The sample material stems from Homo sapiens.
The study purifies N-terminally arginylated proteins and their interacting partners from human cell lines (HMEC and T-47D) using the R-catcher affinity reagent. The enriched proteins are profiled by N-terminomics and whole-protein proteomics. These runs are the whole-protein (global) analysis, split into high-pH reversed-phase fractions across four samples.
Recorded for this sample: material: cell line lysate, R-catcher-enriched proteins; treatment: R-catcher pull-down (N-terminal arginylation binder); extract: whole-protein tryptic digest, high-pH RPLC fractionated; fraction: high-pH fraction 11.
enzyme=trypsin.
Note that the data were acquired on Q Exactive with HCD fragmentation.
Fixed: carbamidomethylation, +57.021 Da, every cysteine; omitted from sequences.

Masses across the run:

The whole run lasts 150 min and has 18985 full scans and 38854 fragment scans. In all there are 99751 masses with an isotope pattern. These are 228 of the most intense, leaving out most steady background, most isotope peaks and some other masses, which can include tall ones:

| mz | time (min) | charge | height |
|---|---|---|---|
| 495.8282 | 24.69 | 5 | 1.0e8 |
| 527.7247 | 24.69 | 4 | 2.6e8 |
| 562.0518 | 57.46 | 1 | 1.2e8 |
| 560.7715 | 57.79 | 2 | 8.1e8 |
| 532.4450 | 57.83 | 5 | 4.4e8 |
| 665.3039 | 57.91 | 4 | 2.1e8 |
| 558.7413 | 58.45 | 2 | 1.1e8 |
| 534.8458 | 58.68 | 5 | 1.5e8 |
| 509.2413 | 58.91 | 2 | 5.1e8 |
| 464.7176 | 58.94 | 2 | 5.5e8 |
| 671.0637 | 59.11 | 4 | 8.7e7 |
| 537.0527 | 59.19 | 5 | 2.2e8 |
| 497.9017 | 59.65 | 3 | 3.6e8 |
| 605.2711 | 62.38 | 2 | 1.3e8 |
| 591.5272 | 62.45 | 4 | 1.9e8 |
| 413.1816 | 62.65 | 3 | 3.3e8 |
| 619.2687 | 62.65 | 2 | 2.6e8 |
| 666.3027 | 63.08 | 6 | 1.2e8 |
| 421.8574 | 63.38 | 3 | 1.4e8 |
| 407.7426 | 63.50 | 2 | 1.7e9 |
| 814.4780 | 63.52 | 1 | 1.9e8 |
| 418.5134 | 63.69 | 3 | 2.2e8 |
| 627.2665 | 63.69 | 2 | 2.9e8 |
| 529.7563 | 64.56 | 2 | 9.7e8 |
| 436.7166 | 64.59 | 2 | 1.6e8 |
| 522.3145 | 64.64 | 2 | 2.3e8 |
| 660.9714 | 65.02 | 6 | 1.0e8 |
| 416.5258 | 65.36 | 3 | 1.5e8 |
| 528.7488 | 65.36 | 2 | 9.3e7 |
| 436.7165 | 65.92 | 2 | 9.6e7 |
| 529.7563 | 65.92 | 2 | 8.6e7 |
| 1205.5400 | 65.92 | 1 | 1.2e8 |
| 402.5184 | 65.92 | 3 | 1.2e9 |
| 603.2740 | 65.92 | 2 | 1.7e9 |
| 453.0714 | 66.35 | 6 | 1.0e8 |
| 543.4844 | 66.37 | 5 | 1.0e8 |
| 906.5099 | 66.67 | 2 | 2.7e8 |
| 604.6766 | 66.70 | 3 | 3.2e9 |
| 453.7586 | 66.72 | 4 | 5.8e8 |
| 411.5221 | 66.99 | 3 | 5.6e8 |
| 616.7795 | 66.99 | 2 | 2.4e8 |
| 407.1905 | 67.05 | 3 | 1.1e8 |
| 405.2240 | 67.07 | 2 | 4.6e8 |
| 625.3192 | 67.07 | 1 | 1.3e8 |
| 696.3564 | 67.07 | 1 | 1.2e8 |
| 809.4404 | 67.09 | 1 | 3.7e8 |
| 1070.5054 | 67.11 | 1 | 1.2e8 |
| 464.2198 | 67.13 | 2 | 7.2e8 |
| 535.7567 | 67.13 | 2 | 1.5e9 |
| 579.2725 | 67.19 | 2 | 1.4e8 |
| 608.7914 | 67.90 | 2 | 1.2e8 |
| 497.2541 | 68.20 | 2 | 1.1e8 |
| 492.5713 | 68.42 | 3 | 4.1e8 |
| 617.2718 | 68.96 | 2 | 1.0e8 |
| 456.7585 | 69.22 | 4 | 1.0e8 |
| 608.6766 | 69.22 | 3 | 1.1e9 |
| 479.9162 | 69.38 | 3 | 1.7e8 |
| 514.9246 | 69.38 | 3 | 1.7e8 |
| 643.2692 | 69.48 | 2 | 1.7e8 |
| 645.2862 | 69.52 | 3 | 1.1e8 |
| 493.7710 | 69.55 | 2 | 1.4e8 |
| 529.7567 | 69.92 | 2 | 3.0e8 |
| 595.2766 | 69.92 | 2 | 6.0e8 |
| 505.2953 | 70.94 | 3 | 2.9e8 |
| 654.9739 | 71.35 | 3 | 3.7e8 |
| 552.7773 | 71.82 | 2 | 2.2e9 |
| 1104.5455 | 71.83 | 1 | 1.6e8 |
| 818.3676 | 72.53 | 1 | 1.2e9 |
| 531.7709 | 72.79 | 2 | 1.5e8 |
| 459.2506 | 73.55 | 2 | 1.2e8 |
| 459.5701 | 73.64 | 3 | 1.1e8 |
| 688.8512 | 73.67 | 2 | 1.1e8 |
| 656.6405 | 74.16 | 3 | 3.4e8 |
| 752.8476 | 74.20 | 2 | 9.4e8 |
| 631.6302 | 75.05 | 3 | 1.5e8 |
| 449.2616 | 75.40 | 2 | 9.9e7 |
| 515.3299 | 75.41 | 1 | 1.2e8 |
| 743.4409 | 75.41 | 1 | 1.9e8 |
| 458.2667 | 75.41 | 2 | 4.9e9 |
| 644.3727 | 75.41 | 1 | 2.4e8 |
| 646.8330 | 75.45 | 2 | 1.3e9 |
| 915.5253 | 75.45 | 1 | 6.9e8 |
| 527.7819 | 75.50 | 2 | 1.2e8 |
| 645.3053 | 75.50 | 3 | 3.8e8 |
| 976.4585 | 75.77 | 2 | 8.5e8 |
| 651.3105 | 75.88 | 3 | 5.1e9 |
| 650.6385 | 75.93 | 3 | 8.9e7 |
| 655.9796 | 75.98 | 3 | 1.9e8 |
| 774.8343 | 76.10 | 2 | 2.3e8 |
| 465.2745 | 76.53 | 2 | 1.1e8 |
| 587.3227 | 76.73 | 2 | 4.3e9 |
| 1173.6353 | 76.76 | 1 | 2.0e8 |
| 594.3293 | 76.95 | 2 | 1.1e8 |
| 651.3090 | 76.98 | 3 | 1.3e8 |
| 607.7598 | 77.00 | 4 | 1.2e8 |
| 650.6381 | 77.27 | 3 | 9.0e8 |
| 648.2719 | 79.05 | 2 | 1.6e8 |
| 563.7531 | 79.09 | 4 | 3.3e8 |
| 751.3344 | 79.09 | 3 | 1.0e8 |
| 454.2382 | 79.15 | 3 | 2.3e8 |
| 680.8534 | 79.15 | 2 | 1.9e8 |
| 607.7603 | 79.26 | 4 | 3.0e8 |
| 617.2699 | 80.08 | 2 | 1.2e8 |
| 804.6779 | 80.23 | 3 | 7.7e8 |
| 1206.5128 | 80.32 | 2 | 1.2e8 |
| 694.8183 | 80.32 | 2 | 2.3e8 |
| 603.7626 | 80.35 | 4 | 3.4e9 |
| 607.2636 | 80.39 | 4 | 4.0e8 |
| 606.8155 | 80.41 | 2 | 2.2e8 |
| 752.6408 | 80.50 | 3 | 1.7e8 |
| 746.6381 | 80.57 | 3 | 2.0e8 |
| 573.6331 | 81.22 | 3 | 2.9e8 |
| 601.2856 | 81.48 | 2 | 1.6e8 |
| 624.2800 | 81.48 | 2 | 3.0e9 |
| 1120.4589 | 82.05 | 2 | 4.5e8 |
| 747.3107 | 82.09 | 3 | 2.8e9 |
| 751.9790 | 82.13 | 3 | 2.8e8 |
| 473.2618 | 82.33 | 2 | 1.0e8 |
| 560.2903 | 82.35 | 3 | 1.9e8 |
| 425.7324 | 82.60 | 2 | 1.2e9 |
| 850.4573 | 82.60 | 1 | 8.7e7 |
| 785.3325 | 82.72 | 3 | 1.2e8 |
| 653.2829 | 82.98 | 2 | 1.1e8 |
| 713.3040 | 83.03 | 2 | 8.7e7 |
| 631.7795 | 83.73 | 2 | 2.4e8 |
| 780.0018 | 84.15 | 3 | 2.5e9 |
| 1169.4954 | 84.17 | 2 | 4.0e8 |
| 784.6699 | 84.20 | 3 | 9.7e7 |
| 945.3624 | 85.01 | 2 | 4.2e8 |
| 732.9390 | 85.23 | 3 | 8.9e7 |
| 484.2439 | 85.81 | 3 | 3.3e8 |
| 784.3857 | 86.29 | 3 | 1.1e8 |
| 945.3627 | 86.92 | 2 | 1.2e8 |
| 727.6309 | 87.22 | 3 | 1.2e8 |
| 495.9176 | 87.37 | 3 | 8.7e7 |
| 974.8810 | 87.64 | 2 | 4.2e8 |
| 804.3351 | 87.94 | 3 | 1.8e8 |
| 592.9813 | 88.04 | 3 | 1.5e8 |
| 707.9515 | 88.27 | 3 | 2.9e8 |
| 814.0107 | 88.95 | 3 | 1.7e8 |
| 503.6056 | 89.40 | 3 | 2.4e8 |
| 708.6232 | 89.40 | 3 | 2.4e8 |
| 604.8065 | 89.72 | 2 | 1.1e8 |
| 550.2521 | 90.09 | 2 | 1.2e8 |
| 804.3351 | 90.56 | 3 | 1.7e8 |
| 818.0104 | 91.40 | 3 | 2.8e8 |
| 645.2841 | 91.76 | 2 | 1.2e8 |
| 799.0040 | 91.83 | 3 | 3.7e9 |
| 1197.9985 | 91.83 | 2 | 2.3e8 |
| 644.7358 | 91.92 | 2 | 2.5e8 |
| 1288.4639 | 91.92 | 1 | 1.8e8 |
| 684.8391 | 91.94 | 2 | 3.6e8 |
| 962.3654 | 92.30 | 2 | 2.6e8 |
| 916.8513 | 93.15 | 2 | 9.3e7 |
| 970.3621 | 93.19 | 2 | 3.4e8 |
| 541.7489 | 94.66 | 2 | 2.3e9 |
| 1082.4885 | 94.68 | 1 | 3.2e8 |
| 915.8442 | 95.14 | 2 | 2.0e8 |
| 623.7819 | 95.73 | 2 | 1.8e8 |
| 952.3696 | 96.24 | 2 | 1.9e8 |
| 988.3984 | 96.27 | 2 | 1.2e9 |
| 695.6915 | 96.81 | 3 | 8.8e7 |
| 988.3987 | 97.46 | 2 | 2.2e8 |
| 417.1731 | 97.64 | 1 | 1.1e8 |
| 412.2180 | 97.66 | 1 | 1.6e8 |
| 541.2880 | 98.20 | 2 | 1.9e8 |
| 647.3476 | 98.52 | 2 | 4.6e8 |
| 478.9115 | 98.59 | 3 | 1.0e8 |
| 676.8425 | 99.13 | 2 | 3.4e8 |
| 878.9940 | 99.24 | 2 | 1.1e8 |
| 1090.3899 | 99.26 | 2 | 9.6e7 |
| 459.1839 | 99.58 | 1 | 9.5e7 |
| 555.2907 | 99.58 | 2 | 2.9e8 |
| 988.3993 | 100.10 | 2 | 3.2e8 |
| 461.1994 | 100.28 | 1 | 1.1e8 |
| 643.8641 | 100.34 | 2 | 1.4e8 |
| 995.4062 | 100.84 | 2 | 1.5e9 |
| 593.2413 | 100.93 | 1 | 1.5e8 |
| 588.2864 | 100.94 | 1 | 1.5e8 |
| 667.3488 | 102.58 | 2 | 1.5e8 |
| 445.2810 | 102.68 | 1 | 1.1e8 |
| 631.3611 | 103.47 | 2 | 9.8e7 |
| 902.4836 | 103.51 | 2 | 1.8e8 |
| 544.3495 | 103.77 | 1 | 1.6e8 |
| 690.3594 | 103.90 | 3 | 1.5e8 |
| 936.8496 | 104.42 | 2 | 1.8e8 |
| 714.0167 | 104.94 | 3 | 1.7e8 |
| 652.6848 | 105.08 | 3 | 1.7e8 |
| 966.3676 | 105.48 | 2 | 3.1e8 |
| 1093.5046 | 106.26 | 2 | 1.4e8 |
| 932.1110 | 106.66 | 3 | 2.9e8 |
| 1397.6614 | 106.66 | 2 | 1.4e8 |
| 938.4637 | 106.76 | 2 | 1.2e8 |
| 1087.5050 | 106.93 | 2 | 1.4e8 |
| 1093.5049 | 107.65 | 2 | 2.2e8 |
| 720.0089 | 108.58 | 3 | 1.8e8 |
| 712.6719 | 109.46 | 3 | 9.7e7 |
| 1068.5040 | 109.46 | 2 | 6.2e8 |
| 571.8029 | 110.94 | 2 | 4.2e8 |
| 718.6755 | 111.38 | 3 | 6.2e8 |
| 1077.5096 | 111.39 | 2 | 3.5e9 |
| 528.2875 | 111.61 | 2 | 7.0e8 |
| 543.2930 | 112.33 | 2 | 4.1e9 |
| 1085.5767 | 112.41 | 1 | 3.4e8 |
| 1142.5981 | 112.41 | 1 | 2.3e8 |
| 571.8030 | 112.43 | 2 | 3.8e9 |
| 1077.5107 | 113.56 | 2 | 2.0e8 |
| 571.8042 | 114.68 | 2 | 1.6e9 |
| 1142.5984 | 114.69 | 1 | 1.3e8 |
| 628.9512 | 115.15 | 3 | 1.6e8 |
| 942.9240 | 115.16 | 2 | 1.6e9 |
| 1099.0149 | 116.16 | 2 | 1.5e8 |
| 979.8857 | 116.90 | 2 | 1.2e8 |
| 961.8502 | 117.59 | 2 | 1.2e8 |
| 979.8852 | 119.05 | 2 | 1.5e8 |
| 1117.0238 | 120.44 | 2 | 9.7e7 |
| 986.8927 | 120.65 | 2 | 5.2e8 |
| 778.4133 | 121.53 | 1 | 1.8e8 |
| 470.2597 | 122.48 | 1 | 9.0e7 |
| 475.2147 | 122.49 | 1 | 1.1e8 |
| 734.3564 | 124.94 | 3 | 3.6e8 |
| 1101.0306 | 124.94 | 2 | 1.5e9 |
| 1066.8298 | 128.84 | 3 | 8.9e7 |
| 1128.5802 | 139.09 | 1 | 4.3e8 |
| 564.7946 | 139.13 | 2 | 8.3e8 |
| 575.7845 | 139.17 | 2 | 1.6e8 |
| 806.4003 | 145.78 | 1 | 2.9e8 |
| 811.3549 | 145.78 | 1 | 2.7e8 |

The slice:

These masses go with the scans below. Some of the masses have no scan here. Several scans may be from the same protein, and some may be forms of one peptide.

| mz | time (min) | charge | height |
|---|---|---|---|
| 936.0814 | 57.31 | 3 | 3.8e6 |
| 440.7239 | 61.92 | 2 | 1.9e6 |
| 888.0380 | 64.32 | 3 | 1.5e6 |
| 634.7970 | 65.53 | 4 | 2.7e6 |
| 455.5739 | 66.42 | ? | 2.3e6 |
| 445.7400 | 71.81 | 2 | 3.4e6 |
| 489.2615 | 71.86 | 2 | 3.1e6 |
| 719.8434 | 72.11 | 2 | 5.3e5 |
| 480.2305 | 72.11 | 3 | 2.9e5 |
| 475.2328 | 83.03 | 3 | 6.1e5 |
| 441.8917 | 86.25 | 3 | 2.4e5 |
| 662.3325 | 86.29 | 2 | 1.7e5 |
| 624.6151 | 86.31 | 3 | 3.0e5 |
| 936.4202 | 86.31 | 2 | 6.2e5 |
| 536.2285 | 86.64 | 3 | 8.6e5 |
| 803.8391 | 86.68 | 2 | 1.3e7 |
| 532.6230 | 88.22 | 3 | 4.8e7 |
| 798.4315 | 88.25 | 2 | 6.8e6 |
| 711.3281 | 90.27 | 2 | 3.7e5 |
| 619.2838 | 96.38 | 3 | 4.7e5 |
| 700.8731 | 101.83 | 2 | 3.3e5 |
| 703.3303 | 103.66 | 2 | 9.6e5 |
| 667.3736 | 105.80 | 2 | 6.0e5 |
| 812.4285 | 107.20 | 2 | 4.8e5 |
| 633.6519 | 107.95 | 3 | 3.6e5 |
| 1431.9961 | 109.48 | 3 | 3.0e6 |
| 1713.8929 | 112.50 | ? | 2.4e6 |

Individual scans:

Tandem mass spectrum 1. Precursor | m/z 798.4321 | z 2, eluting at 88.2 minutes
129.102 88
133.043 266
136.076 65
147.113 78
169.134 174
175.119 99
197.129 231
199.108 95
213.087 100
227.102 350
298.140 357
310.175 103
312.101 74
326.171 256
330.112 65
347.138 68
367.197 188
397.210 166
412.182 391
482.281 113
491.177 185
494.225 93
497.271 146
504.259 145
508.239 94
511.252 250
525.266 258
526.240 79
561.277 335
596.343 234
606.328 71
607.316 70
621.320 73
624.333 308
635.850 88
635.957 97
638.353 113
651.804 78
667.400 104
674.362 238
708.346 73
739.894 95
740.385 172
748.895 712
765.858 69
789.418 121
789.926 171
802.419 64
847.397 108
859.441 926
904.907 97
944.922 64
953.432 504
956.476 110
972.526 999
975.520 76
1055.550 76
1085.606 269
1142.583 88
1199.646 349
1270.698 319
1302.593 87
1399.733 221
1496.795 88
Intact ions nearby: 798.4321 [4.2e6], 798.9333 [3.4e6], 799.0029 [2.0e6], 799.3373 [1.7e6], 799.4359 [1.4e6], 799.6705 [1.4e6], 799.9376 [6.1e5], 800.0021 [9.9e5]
Shortlist:
1) VPEANILGQIGHGYK - very strong, 99%
Protein: Short/branched chain specific acyl-CoA dehydrogenase, mitochondrial (ACADSB, P45954)
Matched peaks: 972.526 y9; 859.441 y8; 748.895 y14²⁺; 412.182 int(PEAN); 298.140 int(PEA); 227.102 int(PE); 1199.646 y11; 561.277 y5; 1270.698 y12; 624.333 b6; 1085.606 y10; 525.266 int(PEANI); 326.171 b3; 511.252 b5; 674.362 y6; 596.343 a6; 197.129 b2; 1399.733 y13; 367.197 y3; 169.134 a2; 740.385 y14-NH3²⁺; 789.926 precursor-NH3²⁺; 397.210 b4; 504.259 y4; 789.418 precursor-H2O²⁺; 638.353 int(PEANIL); 310.175 y2; 739.894 y14-H2O²⁺; 199.108 int(PE-CO); 494.225 b5-NH3; 129.102 y1-H2O; 635.850 y12²⁺; 1496.795 y14; 147.113 y1; 606.328 b6-H2O; 607.316 b6-NH3; 136.076 immonium Y; 802.419 y7

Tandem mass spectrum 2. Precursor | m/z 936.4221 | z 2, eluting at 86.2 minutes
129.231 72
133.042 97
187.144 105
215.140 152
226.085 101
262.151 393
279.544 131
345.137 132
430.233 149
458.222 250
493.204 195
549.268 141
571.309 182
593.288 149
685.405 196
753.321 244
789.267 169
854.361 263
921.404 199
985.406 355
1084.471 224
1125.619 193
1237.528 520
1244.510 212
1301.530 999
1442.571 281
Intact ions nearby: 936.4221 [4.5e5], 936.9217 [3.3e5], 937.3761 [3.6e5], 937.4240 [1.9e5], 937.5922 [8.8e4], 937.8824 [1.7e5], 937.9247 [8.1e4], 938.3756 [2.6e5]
Shortlist:
1) ITENIGCVMTGM[+15.9949]TADSR - very strong, 99%
Protein: Proteasome subunit alpha type-6 (PSMA6, P60900)
Matched peaks: 1301.530 y12; 1237.528 y12-CH4SO; 262.151 y2; 985.406 y9; 854.361 y8; 458.222 b4; 753.321 y7; 1084.471 y10; 1244.510 y11; 921.404 y9-CH4SO; 493.204 y9²⁺; 571.309 b5; 215.140 b2; 430.233 a4; 549.268 y5; 187.144 a2; 133.042 immonium C(cam)

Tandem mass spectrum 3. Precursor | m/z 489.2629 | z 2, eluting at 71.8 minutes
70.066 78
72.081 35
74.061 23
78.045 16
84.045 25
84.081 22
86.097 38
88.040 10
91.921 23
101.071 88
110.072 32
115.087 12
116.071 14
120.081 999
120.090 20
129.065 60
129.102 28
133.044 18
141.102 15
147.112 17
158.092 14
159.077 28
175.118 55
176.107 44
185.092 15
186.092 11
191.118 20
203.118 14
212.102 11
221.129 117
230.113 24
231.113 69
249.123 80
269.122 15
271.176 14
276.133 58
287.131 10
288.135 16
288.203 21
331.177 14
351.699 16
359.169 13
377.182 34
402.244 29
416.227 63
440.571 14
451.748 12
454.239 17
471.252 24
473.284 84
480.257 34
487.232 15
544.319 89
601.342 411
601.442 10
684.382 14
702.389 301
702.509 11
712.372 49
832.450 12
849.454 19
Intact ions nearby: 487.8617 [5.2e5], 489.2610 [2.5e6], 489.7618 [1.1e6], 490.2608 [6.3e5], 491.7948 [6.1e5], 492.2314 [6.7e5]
Shortlist:
1) QFEERLR - very weak, 30%
Protein: Lysosomal cobalamin transport escort protein LMBD1 (LMBRD1, Q9NUN5), if the peptide is right
Matched peaks: 120.081 immonium F; 702.389 y5; 101.071 a1; 416.227 y6-H2O²⁺; 276.133 b2; 175.118 y1; 86.097 immonium L/I; 480.257 precursor-H2O²⁺; 377.182 a3; 84.045 immonium E-H2O; 288.203 y2; 849.454 y6; 351.699 y5²⁺; 158.092 y1-NH3; 271.176 y2-NH3; 684.382 y5-H2O

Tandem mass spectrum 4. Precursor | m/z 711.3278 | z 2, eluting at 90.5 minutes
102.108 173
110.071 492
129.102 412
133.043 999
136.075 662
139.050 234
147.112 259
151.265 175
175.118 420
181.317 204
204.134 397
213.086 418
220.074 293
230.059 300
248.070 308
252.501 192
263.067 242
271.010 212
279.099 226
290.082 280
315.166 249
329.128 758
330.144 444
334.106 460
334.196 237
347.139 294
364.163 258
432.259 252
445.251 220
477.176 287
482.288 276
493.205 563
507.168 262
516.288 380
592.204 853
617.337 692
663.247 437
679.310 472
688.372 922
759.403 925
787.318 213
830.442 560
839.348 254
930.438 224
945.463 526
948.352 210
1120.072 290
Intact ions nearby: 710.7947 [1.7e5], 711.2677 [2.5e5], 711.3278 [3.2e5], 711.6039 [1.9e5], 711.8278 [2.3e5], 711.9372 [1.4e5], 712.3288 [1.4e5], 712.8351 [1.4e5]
Shortlist:
1) [-17.0265]-QFAM[+15.9949]DAAATAAAQR - very strong, 99%
Protein: Angiomotin-like protein 2 (AMOTL2, Q9Y2J4)
Matched peaks: 759.403 y8; 688.372 y7; 592.204 b5; 617.337 y6; 830.442 y9; 945.463 y10; 334.106 int(AM[+15.9949]D); 330.144 b3; 663.247 b6; 175.118 y1; 516.288 y5; 477.176 b4; 315.166 int(AAAT); 445.251 y4; 787.318 b8-H2O

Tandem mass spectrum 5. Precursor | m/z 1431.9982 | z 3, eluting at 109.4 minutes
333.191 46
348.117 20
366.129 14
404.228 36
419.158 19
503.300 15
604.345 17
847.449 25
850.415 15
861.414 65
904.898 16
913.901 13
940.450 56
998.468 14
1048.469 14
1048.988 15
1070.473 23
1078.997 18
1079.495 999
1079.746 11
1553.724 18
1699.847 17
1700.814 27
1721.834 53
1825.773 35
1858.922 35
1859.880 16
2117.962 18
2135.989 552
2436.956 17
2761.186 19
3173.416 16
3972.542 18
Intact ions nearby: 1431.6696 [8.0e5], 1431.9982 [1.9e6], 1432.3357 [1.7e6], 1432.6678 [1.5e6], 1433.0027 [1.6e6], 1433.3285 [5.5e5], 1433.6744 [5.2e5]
Shortlist: not identified

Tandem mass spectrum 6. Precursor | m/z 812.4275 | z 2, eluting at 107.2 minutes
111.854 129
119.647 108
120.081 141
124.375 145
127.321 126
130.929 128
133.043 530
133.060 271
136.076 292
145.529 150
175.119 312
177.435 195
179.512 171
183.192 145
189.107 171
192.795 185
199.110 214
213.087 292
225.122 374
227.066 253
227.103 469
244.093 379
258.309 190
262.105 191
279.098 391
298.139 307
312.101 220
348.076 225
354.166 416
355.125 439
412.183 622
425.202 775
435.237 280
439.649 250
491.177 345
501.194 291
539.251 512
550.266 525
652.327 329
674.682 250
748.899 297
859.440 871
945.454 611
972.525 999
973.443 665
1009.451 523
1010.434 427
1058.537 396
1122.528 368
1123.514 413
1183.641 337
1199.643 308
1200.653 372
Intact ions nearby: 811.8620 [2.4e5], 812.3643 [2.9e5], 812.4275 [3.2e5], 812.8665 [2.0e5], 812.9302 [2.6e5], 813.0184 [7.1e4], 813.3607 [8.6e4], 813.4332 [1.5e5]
Against scan 1, the neutral mass is about 27.99 Da heavier. Shared peaks include that scan's y8, y9, y11 and y14²⁺. Shifted by that mass: scan 1's b2 to 225.122, b3 to 354.166, b4 to 425.202, b5 to 539.251, b6 to 652.327.
Shortlist:
1) [+27.9949]-VPEANILGQIGHGYK - strong, 85%
Protein: Short/branched chain specific acyl-CoA dehydrogenase, mitochondrial (ACADSB, P45954)
Matched peaks: 972.525 y9; 859.440 y8; 425.202 b4; 412.183 int(PEAN); 539.251 b5; 354.166 b3; 225.122 b2; 1200.653 y11+i; 652.327 b6; 1199.643 y11; 298.139 int(PEA); 748.899 y14²⁺; 136.076 immonium Y

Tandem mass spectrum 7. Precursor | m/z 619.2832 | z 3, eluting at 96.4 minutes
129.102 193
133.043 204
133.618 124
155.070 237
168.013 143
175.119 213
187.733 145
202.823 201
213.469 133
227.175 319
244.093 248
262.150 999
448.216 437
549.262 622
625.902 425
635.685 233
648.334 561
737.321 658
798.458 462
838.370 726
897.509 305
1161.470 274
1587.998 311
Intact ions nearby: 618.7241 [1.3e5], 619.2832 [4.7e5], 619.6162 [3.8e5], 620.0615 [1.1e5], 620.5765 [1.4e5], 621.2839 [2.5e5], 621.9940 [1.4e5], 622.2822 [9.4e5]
Compared with scan 2, the neutral mass is about 16.00 Da lighter. Shared peaks include that scan's y2 and y5. Moved by the same mass: that scan's y7 to 737.321, y8 to 838.370.
Shortlist:
1) ITENIGCVMTGMTADSR - strong, 90%
Protein: Proteasome subunit alpha type-6 (PSMA6, P60900)
Matched peaks: 262.150 y2; 838.370 y8; 737.321 y7; 549.262 y5; 448.216 y4; 244.093 int(EN); 175.119 y1; 133.043 immonium C(cam)

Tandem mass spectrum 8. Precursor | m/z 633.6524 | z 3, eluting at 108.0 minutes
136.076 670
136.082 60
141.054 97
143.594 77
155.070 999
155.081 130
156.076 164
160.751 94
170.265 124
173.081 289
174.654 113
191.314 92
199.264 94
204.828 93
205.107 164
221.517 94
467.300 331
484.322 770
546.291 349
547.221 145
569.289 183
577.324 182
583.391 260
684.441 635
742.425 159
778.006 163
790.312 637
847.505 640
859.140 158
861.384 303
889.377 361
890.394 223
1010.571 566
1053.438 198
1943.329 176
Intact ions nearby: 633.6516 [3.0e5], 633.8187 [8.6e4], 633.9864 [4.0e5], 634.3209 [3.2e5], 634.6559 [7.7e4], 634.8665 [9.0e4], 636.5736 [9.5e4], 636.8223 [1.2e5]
Shortlist:
1) RGW[+31.9898]DENVYYTVPLVR - strong, 85%
Protein: Protein NipSnap homolog 1 (NIPSNAP1, Q9BPW8)
Matched peaks: 484.322 y4; 136.076 immonium Y; 847.505 y7; 790.312 b6; 684.441 y6; 1010.571 y8; 889.377 b7; 467.300 y4-NH3; 861.384 a7; 583.391 y5; 547.221 b4

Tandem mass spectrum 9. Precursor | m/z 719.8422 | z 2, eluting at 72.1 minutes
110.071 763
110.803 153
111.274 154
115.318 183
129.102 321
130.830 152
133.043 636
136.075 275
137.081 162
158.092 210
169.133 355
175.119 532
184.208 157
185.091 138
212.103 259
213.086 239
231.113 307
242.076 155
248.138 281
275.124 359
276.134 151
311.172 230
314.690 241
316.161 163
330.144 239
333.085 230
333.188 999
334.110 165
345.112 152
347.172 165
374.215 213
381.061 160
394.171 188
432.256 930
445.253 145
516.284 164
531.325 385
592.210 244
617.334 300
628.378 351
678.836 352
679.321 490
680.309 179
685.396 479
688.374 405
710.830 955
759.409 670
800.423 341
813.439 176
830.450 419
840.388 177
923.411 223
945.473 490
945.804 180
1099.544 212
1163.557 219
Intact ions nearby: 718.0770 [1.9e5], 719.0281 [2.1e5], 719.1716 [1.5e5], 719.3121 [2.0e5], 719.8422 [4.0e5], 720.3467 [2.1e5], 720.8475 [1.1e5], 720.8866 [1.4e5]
Against scan 4, this peptide measures about 17.03 Da heavier. Recurring here: scan 4's y1, y4, y5, y6, y7, y8, y9 and y10. Moved by the same mass: that scan's b3 to 347.172.
Shortlist:
1) QFAM[+15.9949]DAAATAAAQR - very strong, 99%
Protein: Angiomotin-like protein 2 (AMOTL2, Q9Y2J4)
Matched peaks: 710.830 precursor-H2O²⁺; 759.409 y8; 175.119 y1; 945.473 y10; 830.450 y9; 688.374 y7; 617.334 y6; 248.138 a2; 592.210 b5-NH3; 330.144 b3-NH3; 1163.557 y12; 374.215 y3; 1099.544 y12-CH4SO; 158.092 y1-NH3; 347.172 b3; 516.284 y5; 276.134 b2; 445.253 y4

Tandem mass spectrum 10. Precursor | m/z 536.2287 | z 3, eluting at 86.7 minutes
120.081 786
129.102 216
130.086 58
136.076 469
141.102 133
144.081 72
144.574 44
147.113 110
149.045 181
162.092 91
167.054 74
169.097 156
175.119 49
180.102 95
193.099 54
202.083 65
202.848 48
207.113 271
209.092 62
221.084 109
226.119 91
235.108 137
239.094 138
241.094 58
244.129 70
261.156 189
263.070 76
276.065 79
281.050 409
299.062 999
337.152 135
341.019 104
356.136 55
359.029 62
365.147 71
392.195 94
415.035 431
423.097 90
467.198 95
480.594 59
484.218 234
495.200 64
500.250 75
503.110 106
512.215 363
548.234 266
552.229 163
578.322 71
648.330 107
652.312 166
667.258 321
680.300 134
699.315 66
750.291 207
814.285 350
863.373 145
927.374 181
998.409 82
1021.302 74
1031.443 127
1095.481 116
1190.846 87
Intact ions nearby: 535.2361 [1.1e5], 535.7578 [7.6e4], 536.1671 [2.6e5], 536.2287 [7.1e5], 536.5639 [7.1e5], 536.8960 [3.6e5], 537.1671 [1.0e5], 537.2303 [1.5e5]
Shortlist:
1) FSGGYPALM[+15.9949]DCMNK - very strong, 99%
Protein: Protein NipSnap homolog 1 (NIPSNAP1, Q9BPW8)
Matched peaks: 120.081 immonium F; 136.076 immonium Y; 512.215 b5; 814.285 y6; 667.258 y5; 207.113 a2; 548.234 y9²⁺; 484.218 a5; 129.102 y1-H2O; 750.291 y6-CH4SO; 261.156 y2; 927.374 y7; 652.312 a7; 552.229 y4; 169.097 int(PA); 863.373 y7-CH4SO; 235.108 b2; 680.300 b7; 141.102 int(PA-CO); 147.113 y1; 392.195 y3; 423.097 int(M[+15.9949]DC); 998.409 y8; 276.065 int(DC); 263.070 int(M[+15.9949]D); 365.147 int(SGGY); 244.129 y2-NH3; 202.083 int(SGG); 130.086 y1-NH3

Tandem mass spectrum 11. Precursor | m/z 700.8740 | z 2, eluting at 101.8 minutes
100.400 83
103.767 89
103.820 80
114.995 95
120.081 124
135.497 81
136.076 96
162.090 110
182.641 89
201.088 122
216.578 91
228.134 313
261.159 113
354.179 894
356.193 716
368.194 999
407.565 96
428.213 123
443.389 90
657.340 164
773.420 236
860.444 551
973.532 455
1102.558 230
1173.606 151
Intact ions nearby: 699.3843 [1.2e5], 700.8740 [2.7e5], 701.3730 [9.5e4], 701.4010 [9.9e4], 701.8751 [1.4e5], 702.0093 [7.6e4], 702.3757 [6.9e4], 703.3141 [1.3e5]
Shortlist:
1) VQAEREAAQSRR - strong, 90%
Protein: Plectin (PLEC, Q15149)
Matched peaks: 973.532 y8; 228.134 b2; 1173.606 y10; 428.213 b4

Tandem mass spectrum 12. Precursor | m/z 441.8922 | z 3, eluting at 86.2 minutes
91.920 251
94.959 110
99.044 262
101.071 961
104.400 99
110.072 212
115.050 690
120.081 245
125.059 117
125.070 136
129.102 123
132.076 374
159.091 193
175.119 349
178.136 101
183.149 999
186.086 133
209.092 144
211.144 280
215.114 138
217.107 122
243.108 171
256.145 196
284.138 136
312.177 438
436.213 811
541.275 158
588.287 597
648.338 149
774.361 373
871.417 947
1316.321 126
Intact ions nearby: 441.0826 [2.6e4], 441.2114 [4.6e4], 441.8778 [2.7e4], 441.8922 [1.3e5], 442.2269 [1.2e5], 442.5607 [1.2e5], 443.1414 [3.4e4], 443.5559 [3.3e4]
Shortlist:
1) GGQPLPWFEHR - very strong, 99%
Protein: Gametogenetin-binding protein 2 (GGNBP2, Q9H3C7)
Matched peaks: 183.149 int(PL-CO); 101.071 immonium Q; 871.417 y6; 436.213 y6²⁺; 115.050 b2; 588.287 y4; 312.177 y2; 774.361 y5; 175.119 y1; 211.144 int(PL); 120.081 immonium F; 110.072 immonium H; 256.145 int(PW-CO); 159.091 immonium W; 243.108 b3; 541.275 y8²⁺; 215.114 a3; 284.138 int(PW); 186.086 int(GQ)

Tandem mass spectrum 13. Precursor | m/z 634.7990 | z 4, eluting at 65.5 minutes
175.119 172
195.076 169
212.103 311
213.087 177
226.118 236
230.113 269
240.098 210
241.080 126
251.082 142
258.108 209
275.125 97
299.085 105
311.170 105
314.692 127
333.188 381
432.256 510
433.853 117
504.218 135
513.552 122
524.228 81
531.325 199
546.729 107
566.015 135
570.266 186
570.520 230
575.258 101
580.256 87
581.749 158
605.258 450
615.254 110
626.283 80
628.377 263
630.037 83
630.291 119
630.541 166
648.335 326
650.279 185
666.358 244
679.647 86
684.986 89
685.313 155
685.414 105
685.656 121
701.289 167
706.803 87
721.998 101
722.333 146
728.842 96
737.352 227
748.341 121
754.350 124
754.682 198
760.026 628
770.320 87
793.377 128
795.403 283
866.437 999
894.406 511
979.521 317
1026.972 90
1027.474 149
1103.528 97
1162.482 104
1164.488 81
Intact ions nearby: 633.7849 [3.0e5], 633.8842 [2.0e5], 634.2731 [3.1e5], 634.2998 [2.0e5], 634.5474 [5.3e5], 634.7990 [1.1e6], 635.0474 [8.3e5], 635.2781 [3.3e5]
Shortlist:
1) QEPQGQEHQGGENHLAENTLYR as its M+1 isotope - strong, 90%
Protein: Angiomotin-like protein 2 (AMOTL2, Q9Y2J4)
Matched peaks: 866.437 y7; 760.026 y20³⁺; 979.521 y8; 795.403 y6; 230.113 a2; 666.358 y5; 570.520 y20⁴⁺+i; 737.352 y13²⁺; 240.098 b2-H2O; 258.108 b2; 570.266 y20⁴⁺; 650.279 b6-H2O; 175.119 y1; 701.289 b13-H2O²⁺; 630.541 precursor-NH3⁴⁺+i; 1027.474 y18²⁺+i; 241.080 b2-NH3; 630.291 precursor-NH3⁴⁺; 728.842 y13-NH3²⁺; 1026.972 y18²⁺; 684.986 y18³⁺; 770.320 b14-NH3²⁺; 630.037 precursor-H2O⁴⁺

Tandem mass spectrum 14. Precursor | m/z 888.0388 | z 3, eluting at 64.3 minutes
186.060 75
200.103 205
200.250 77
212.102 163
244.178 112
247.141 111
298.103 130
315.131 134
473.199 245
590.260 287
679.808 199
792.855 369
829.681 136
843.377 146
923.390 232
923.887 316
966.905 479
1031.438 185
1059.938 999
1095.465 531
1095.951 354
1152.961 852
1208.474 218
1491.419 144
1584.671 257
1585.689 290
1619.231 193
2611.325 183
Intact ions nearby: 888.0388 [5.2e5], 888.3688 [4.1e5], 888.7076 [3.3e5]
Shortlist:
1) ASAQDAGESCTPEAEGRPEEPCGEK - strong, 90%
Protein: DNA replication factor Cdt1 (CDT1, Q9H211)
Matched peaks: 1059.938 y19²⁺; 1152.961 y21²⁺; 1095.465 y20²⁺; 966.905 y17²⁺; 792.855 y14²⁺; 923.887 y16²⁺+i; 590.260 y5; 1584.671 y14; 473.199 b5; 923.390 y16²⁺; 1208.474 y22-NH3²⁺; 200.103 int(AQ); 679.808 y12²⁺; 1031.438 y18²⁺; 212.102 b3-H2O; 843.377 y15²⁺; 315.131 int(AQD)

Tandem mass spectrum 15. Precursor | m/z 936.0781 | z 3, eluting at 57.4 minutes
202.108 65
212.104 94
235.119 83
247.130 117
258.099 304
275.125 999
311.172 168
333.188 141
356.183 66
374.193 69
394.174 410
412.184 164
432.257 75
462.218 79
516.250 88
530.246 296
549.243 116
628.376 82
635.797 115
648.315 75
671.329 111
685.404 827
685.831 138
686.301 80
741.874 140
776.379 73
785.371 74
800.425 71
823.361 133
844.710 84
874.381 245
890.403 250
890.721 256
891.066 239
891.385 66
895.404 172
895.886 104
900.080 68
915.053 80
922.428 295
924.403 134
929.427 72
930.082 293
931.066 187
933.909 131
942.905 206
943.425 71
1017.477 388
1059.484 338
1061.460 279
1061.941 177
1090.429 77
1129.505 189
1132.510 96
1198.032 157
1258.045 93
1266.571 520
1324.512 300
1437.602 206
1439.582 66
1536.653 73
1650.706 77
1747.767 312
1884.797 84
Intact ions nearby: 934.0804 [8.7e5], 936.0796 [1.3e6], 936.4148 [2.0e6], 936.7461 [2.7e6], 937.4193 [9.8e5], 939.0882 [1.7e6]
Shortlist: no reliable match

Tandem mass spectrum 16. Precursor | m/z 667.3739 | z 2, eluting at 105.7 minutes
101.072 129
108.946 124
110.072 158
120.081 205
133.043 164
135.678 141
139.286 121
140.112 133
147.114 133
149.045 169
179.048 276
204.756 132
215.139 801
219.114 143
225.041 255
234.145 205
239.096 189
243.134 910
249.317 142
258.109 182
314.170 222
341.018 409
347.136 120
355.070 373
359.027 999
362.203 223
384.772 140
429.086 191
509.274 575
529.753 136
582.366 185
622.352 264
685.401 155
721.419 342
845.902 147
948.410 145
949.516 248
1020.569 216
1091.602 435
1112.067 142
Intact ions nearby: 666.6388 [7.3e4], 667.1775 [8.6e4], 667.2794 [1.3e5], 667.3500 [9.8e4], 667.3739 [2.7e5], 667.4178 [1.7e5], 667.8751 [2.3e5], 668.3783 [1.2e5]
Shortlist:
1) LEAADLVIFQSK - very strong, 99%
Protein: Isoform 3 of NAD(P)H dehydrogenase [quinone] 1 (NQO1, P15559-3)
Matched peaks: 243.134 b2; 215.139 a2; 509.274 y4; 1091.602 y10; 721.419 y6; 622.352 y5; 362.203 y3; 314.170 b3; 1020.569 y9; 120.081 immonium F; 234.145 y2; 258.109 int(AAD); 147.114 y1; 101.072 immonium Q

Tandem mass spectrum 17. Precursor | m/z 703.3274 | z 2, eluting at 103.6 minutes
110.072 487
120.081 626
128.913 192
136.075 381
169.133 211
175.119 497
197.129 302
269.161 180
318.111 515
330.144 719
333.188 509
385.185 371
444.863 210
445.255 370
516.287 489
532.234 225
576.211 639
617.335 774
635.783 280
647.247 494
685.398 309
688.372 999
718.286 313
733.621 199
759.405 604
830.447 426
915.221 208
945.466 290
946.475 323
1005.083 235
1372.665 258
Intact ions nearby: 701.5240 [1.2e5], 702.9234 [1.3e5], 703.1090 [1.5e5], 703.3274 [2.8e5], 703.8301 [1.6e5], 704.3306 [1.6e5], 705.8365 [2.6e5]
Relative to scan 4, this peptide measures about 16.00 Da lighter. Recurring here: scan 4's y1, y4, y5, y6, y7, y8, y9 and y10. Shifted by that mass: scan 4's b5 to 576.211, b6 to 647.247.
Shortlist:
1) [-17.0265]-QFAMDAAATAAAQR - very strong, 99%
Protein: Angiomotin-like protein 2 (AMOTL2, Q9Y2J4)
Matched peaks: 688.372 y7; 617.335 y6; 330.144 b3; 576.211 b5; 120.081 immonium F; 759.405 y8; 318.111 int(AMD); 175.119 y1; 647.247 b6; 516.287 y5; 830.447 y9; 445.255 y4; 946.475 y10+i; 718.286 b7; 945.466 y10

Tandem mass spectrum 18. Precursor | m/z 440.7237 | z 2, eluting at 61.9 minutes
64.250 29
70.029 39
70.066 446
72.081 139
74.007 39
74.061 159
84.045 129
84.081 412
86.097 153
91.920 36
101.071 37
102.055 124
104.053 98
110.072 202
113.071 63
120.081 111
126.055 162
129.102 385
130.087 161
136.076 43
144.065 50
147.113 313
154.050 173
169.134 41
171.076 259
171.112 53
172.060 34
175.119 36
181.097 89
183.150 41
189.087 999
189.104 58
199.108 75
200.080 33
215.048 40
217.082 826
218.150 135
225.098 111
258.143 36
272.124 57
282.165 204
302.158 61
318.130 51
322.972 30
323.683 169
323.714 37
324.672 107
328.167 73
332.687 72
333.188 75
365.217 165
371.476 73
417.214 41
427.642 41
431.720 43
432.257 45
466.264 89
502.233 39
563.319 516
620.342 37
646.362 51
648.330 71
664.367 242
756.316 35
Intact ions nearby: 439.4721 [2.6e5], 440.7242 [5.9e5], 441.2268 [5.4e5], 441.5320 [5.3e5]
Shortlist:
1) SETPTFAK - very strong, 99%
Protein: DNA replication factor Cdt1 (CDT1, Q9H211)
Matched peaks: 189.087 a2; 217.082 b2; 563.319 y5; 70.066 immonium P; 84.081 immonium K-NH3; 129.102 y1-H2O; 147.113 y1; 664.367 y6; 282.165 y5²⁺; 323.683 y6-H2O²⁺; 365.217 y3; 130.087 y1-NH3; 74.061 immonium T; 218.150 y2; 84.045 immonium E-H2O; 102.055 immonium E; 120.081 immonium F; 181.097 int(TP-H2O); 466.264 y4; 199.108 int(TP); 332.687 y6²⁺; 171.112 int(TP-CO); 318.130 b3; 646.362 y6-H2O; 431.720 precursor-H2O²⁺; 417.214 int(PTFA)

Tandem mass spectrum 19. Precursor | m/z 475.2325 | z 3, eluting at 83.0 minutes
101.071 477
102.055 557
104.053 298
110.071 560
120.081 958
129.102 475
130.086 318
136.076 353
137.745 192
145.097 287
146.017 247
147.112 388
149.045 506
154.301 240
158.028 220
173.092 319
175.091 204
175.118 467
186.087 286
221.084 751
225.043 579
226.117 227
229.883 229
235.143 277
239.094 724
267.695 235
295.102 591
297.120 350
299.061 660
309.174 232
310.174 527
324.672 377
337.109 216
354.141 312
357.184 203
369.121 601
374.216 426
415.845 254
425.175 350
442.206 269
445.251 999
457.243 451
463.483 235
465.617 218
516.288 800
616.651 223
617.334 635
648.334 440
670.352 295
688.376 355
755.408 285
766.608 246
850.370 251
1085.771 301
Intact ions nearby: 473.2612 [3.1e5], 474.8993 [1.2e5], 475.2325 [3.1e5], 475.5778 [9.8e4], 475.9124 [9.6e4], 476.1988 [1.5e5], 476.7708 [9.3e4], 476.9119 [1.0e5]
Shortlist:
1) QFAMDAAATAAAQR as its M+1 isotope - strong, 90%
Protein: Angiomotin-like protein 2 (AMOTL2, Q9Y2J4)
Matched peaks: 445.251 y4; 120.081 immonium F; 516.288 y5; 617.334 y6; 101.071 a1; 175.118 y1; 374.216 y3; 688.376 y7; 104.053 immonium M; 670.352 y7-H2O; 309.174 y6²⁺; 357.184 y3-NH3

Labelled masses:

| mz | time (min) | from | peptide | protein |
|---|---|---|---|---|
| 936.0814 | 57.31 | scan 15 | no label | - |
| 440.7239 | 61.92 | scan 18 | SETPTFAK | CDT1 |
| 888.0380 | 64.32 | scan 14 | ASAQDAGESCTPEAEGRPEEPCGEK | CDT1 |
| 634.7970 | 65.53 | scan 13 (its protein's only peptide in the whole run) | QEPQGQEHQGGENHLAENTLYR as its M+1 isotope | AMOTL2 (rests on one peptide) |
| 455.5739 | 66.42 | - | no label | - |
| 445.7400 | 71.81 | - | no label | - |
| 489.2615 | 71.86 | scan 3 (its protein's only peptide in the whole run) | QFEERLR (only a guess) | LMBRD1, if the peptide is right (rests on one peptide) |
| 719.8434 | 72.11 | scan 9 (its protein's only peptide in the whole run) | QFAM[+15.9949]DAAATAAAQR | AMOTL2 (rests on one peptide) |
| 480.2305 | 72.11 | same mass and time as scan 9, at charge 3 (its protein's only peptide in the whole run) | QFAM[+15.9949]DAAATAAAQR | AMOTL2 (rests on one peptide) |
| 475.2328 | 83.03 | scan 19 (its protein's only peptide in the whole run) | QFAMDAAATAAAQR as its M+1 isotope | AMOTL2 (rests on one peptide) |
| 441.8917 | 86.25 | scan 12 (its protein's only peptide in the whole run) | GGQPLPWFEHR | GGNBP2 (rests on one peptide) |
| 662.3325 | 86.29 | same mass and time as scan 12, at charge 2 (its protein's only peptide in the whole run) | GGQPLPWFEHR | GGNBP2 (rests on one peptide) |
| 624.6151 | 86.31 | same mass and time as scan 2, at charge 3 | ITENIGCVMTGM[+15.9949]TADSR | PSMA6 |
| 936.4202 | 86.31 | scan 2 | ITENIGCVMTGM[+15.9949]TADSR | PSMA6 |
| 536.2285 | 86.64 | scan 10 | FSGGYPALM[+15.9949]DCMNK | NIPSNAP1 |
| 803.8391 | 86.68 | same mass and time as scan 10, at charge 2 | FSGGYPALM[+15.9949]DCMNK | NIPSNAP1 |
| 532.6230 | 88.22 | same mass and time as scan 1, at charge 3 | VPEANILGQIGHGYK | ACADSB |
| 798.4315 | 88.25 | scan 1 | VPEANILGQIGHGYK | ACADSB |
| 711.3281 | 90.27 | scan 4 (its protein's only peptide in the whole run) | [-17.0265]-QFAM[+15.9949]DAAATAAAQR | AMOTL2 (rests on one peptide) |
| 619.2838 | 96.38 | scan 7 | ITENIGCVMTGMTADSR | PSMA6 |
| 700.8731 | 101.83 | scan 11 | VQAEREAAQSRR | PLEC |
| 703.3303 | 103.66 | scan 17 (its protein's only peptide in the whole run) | [-17.0265]-QFAMDAAATAAAQR | AMOTL2 (rests on one peptide) |
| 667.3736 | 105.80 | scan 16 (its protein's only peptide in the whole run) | LEAADLVIFQSK | NQO1 (rests on one peptide) |
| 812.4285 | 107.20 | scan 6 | [+27.9949]-VPEANILGQIGHGYK | ACADSB |
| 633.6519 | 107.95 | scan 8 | RGW[+31.9898]DENVYYTVPLVR | NIPSNAP1 |
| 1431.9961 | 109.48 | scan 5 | no label | - |
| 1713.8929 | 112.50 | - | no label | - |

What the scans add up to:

- Scans 4, 9, 13, 17 and 19: 2 peptides of Angiomotin-like protein 2 (AMOTL2, Q9Y2J4). These scans cover residues 72-93 and 581-594 of its 779 residues.
- Scans 8 and 10: 2 peptides of Protein NipSnap homolog 1 (NIPSNAP1, Q9BPW8). These scans cover residues 128-141 and 254-268 of its 284 residues.
- Scans 14 and 18: 2 peptides of DNA replication factor Cdt1 (CDT1, Q9H211). These scans cover residues 142-166 and 211-218 of its 546 residues.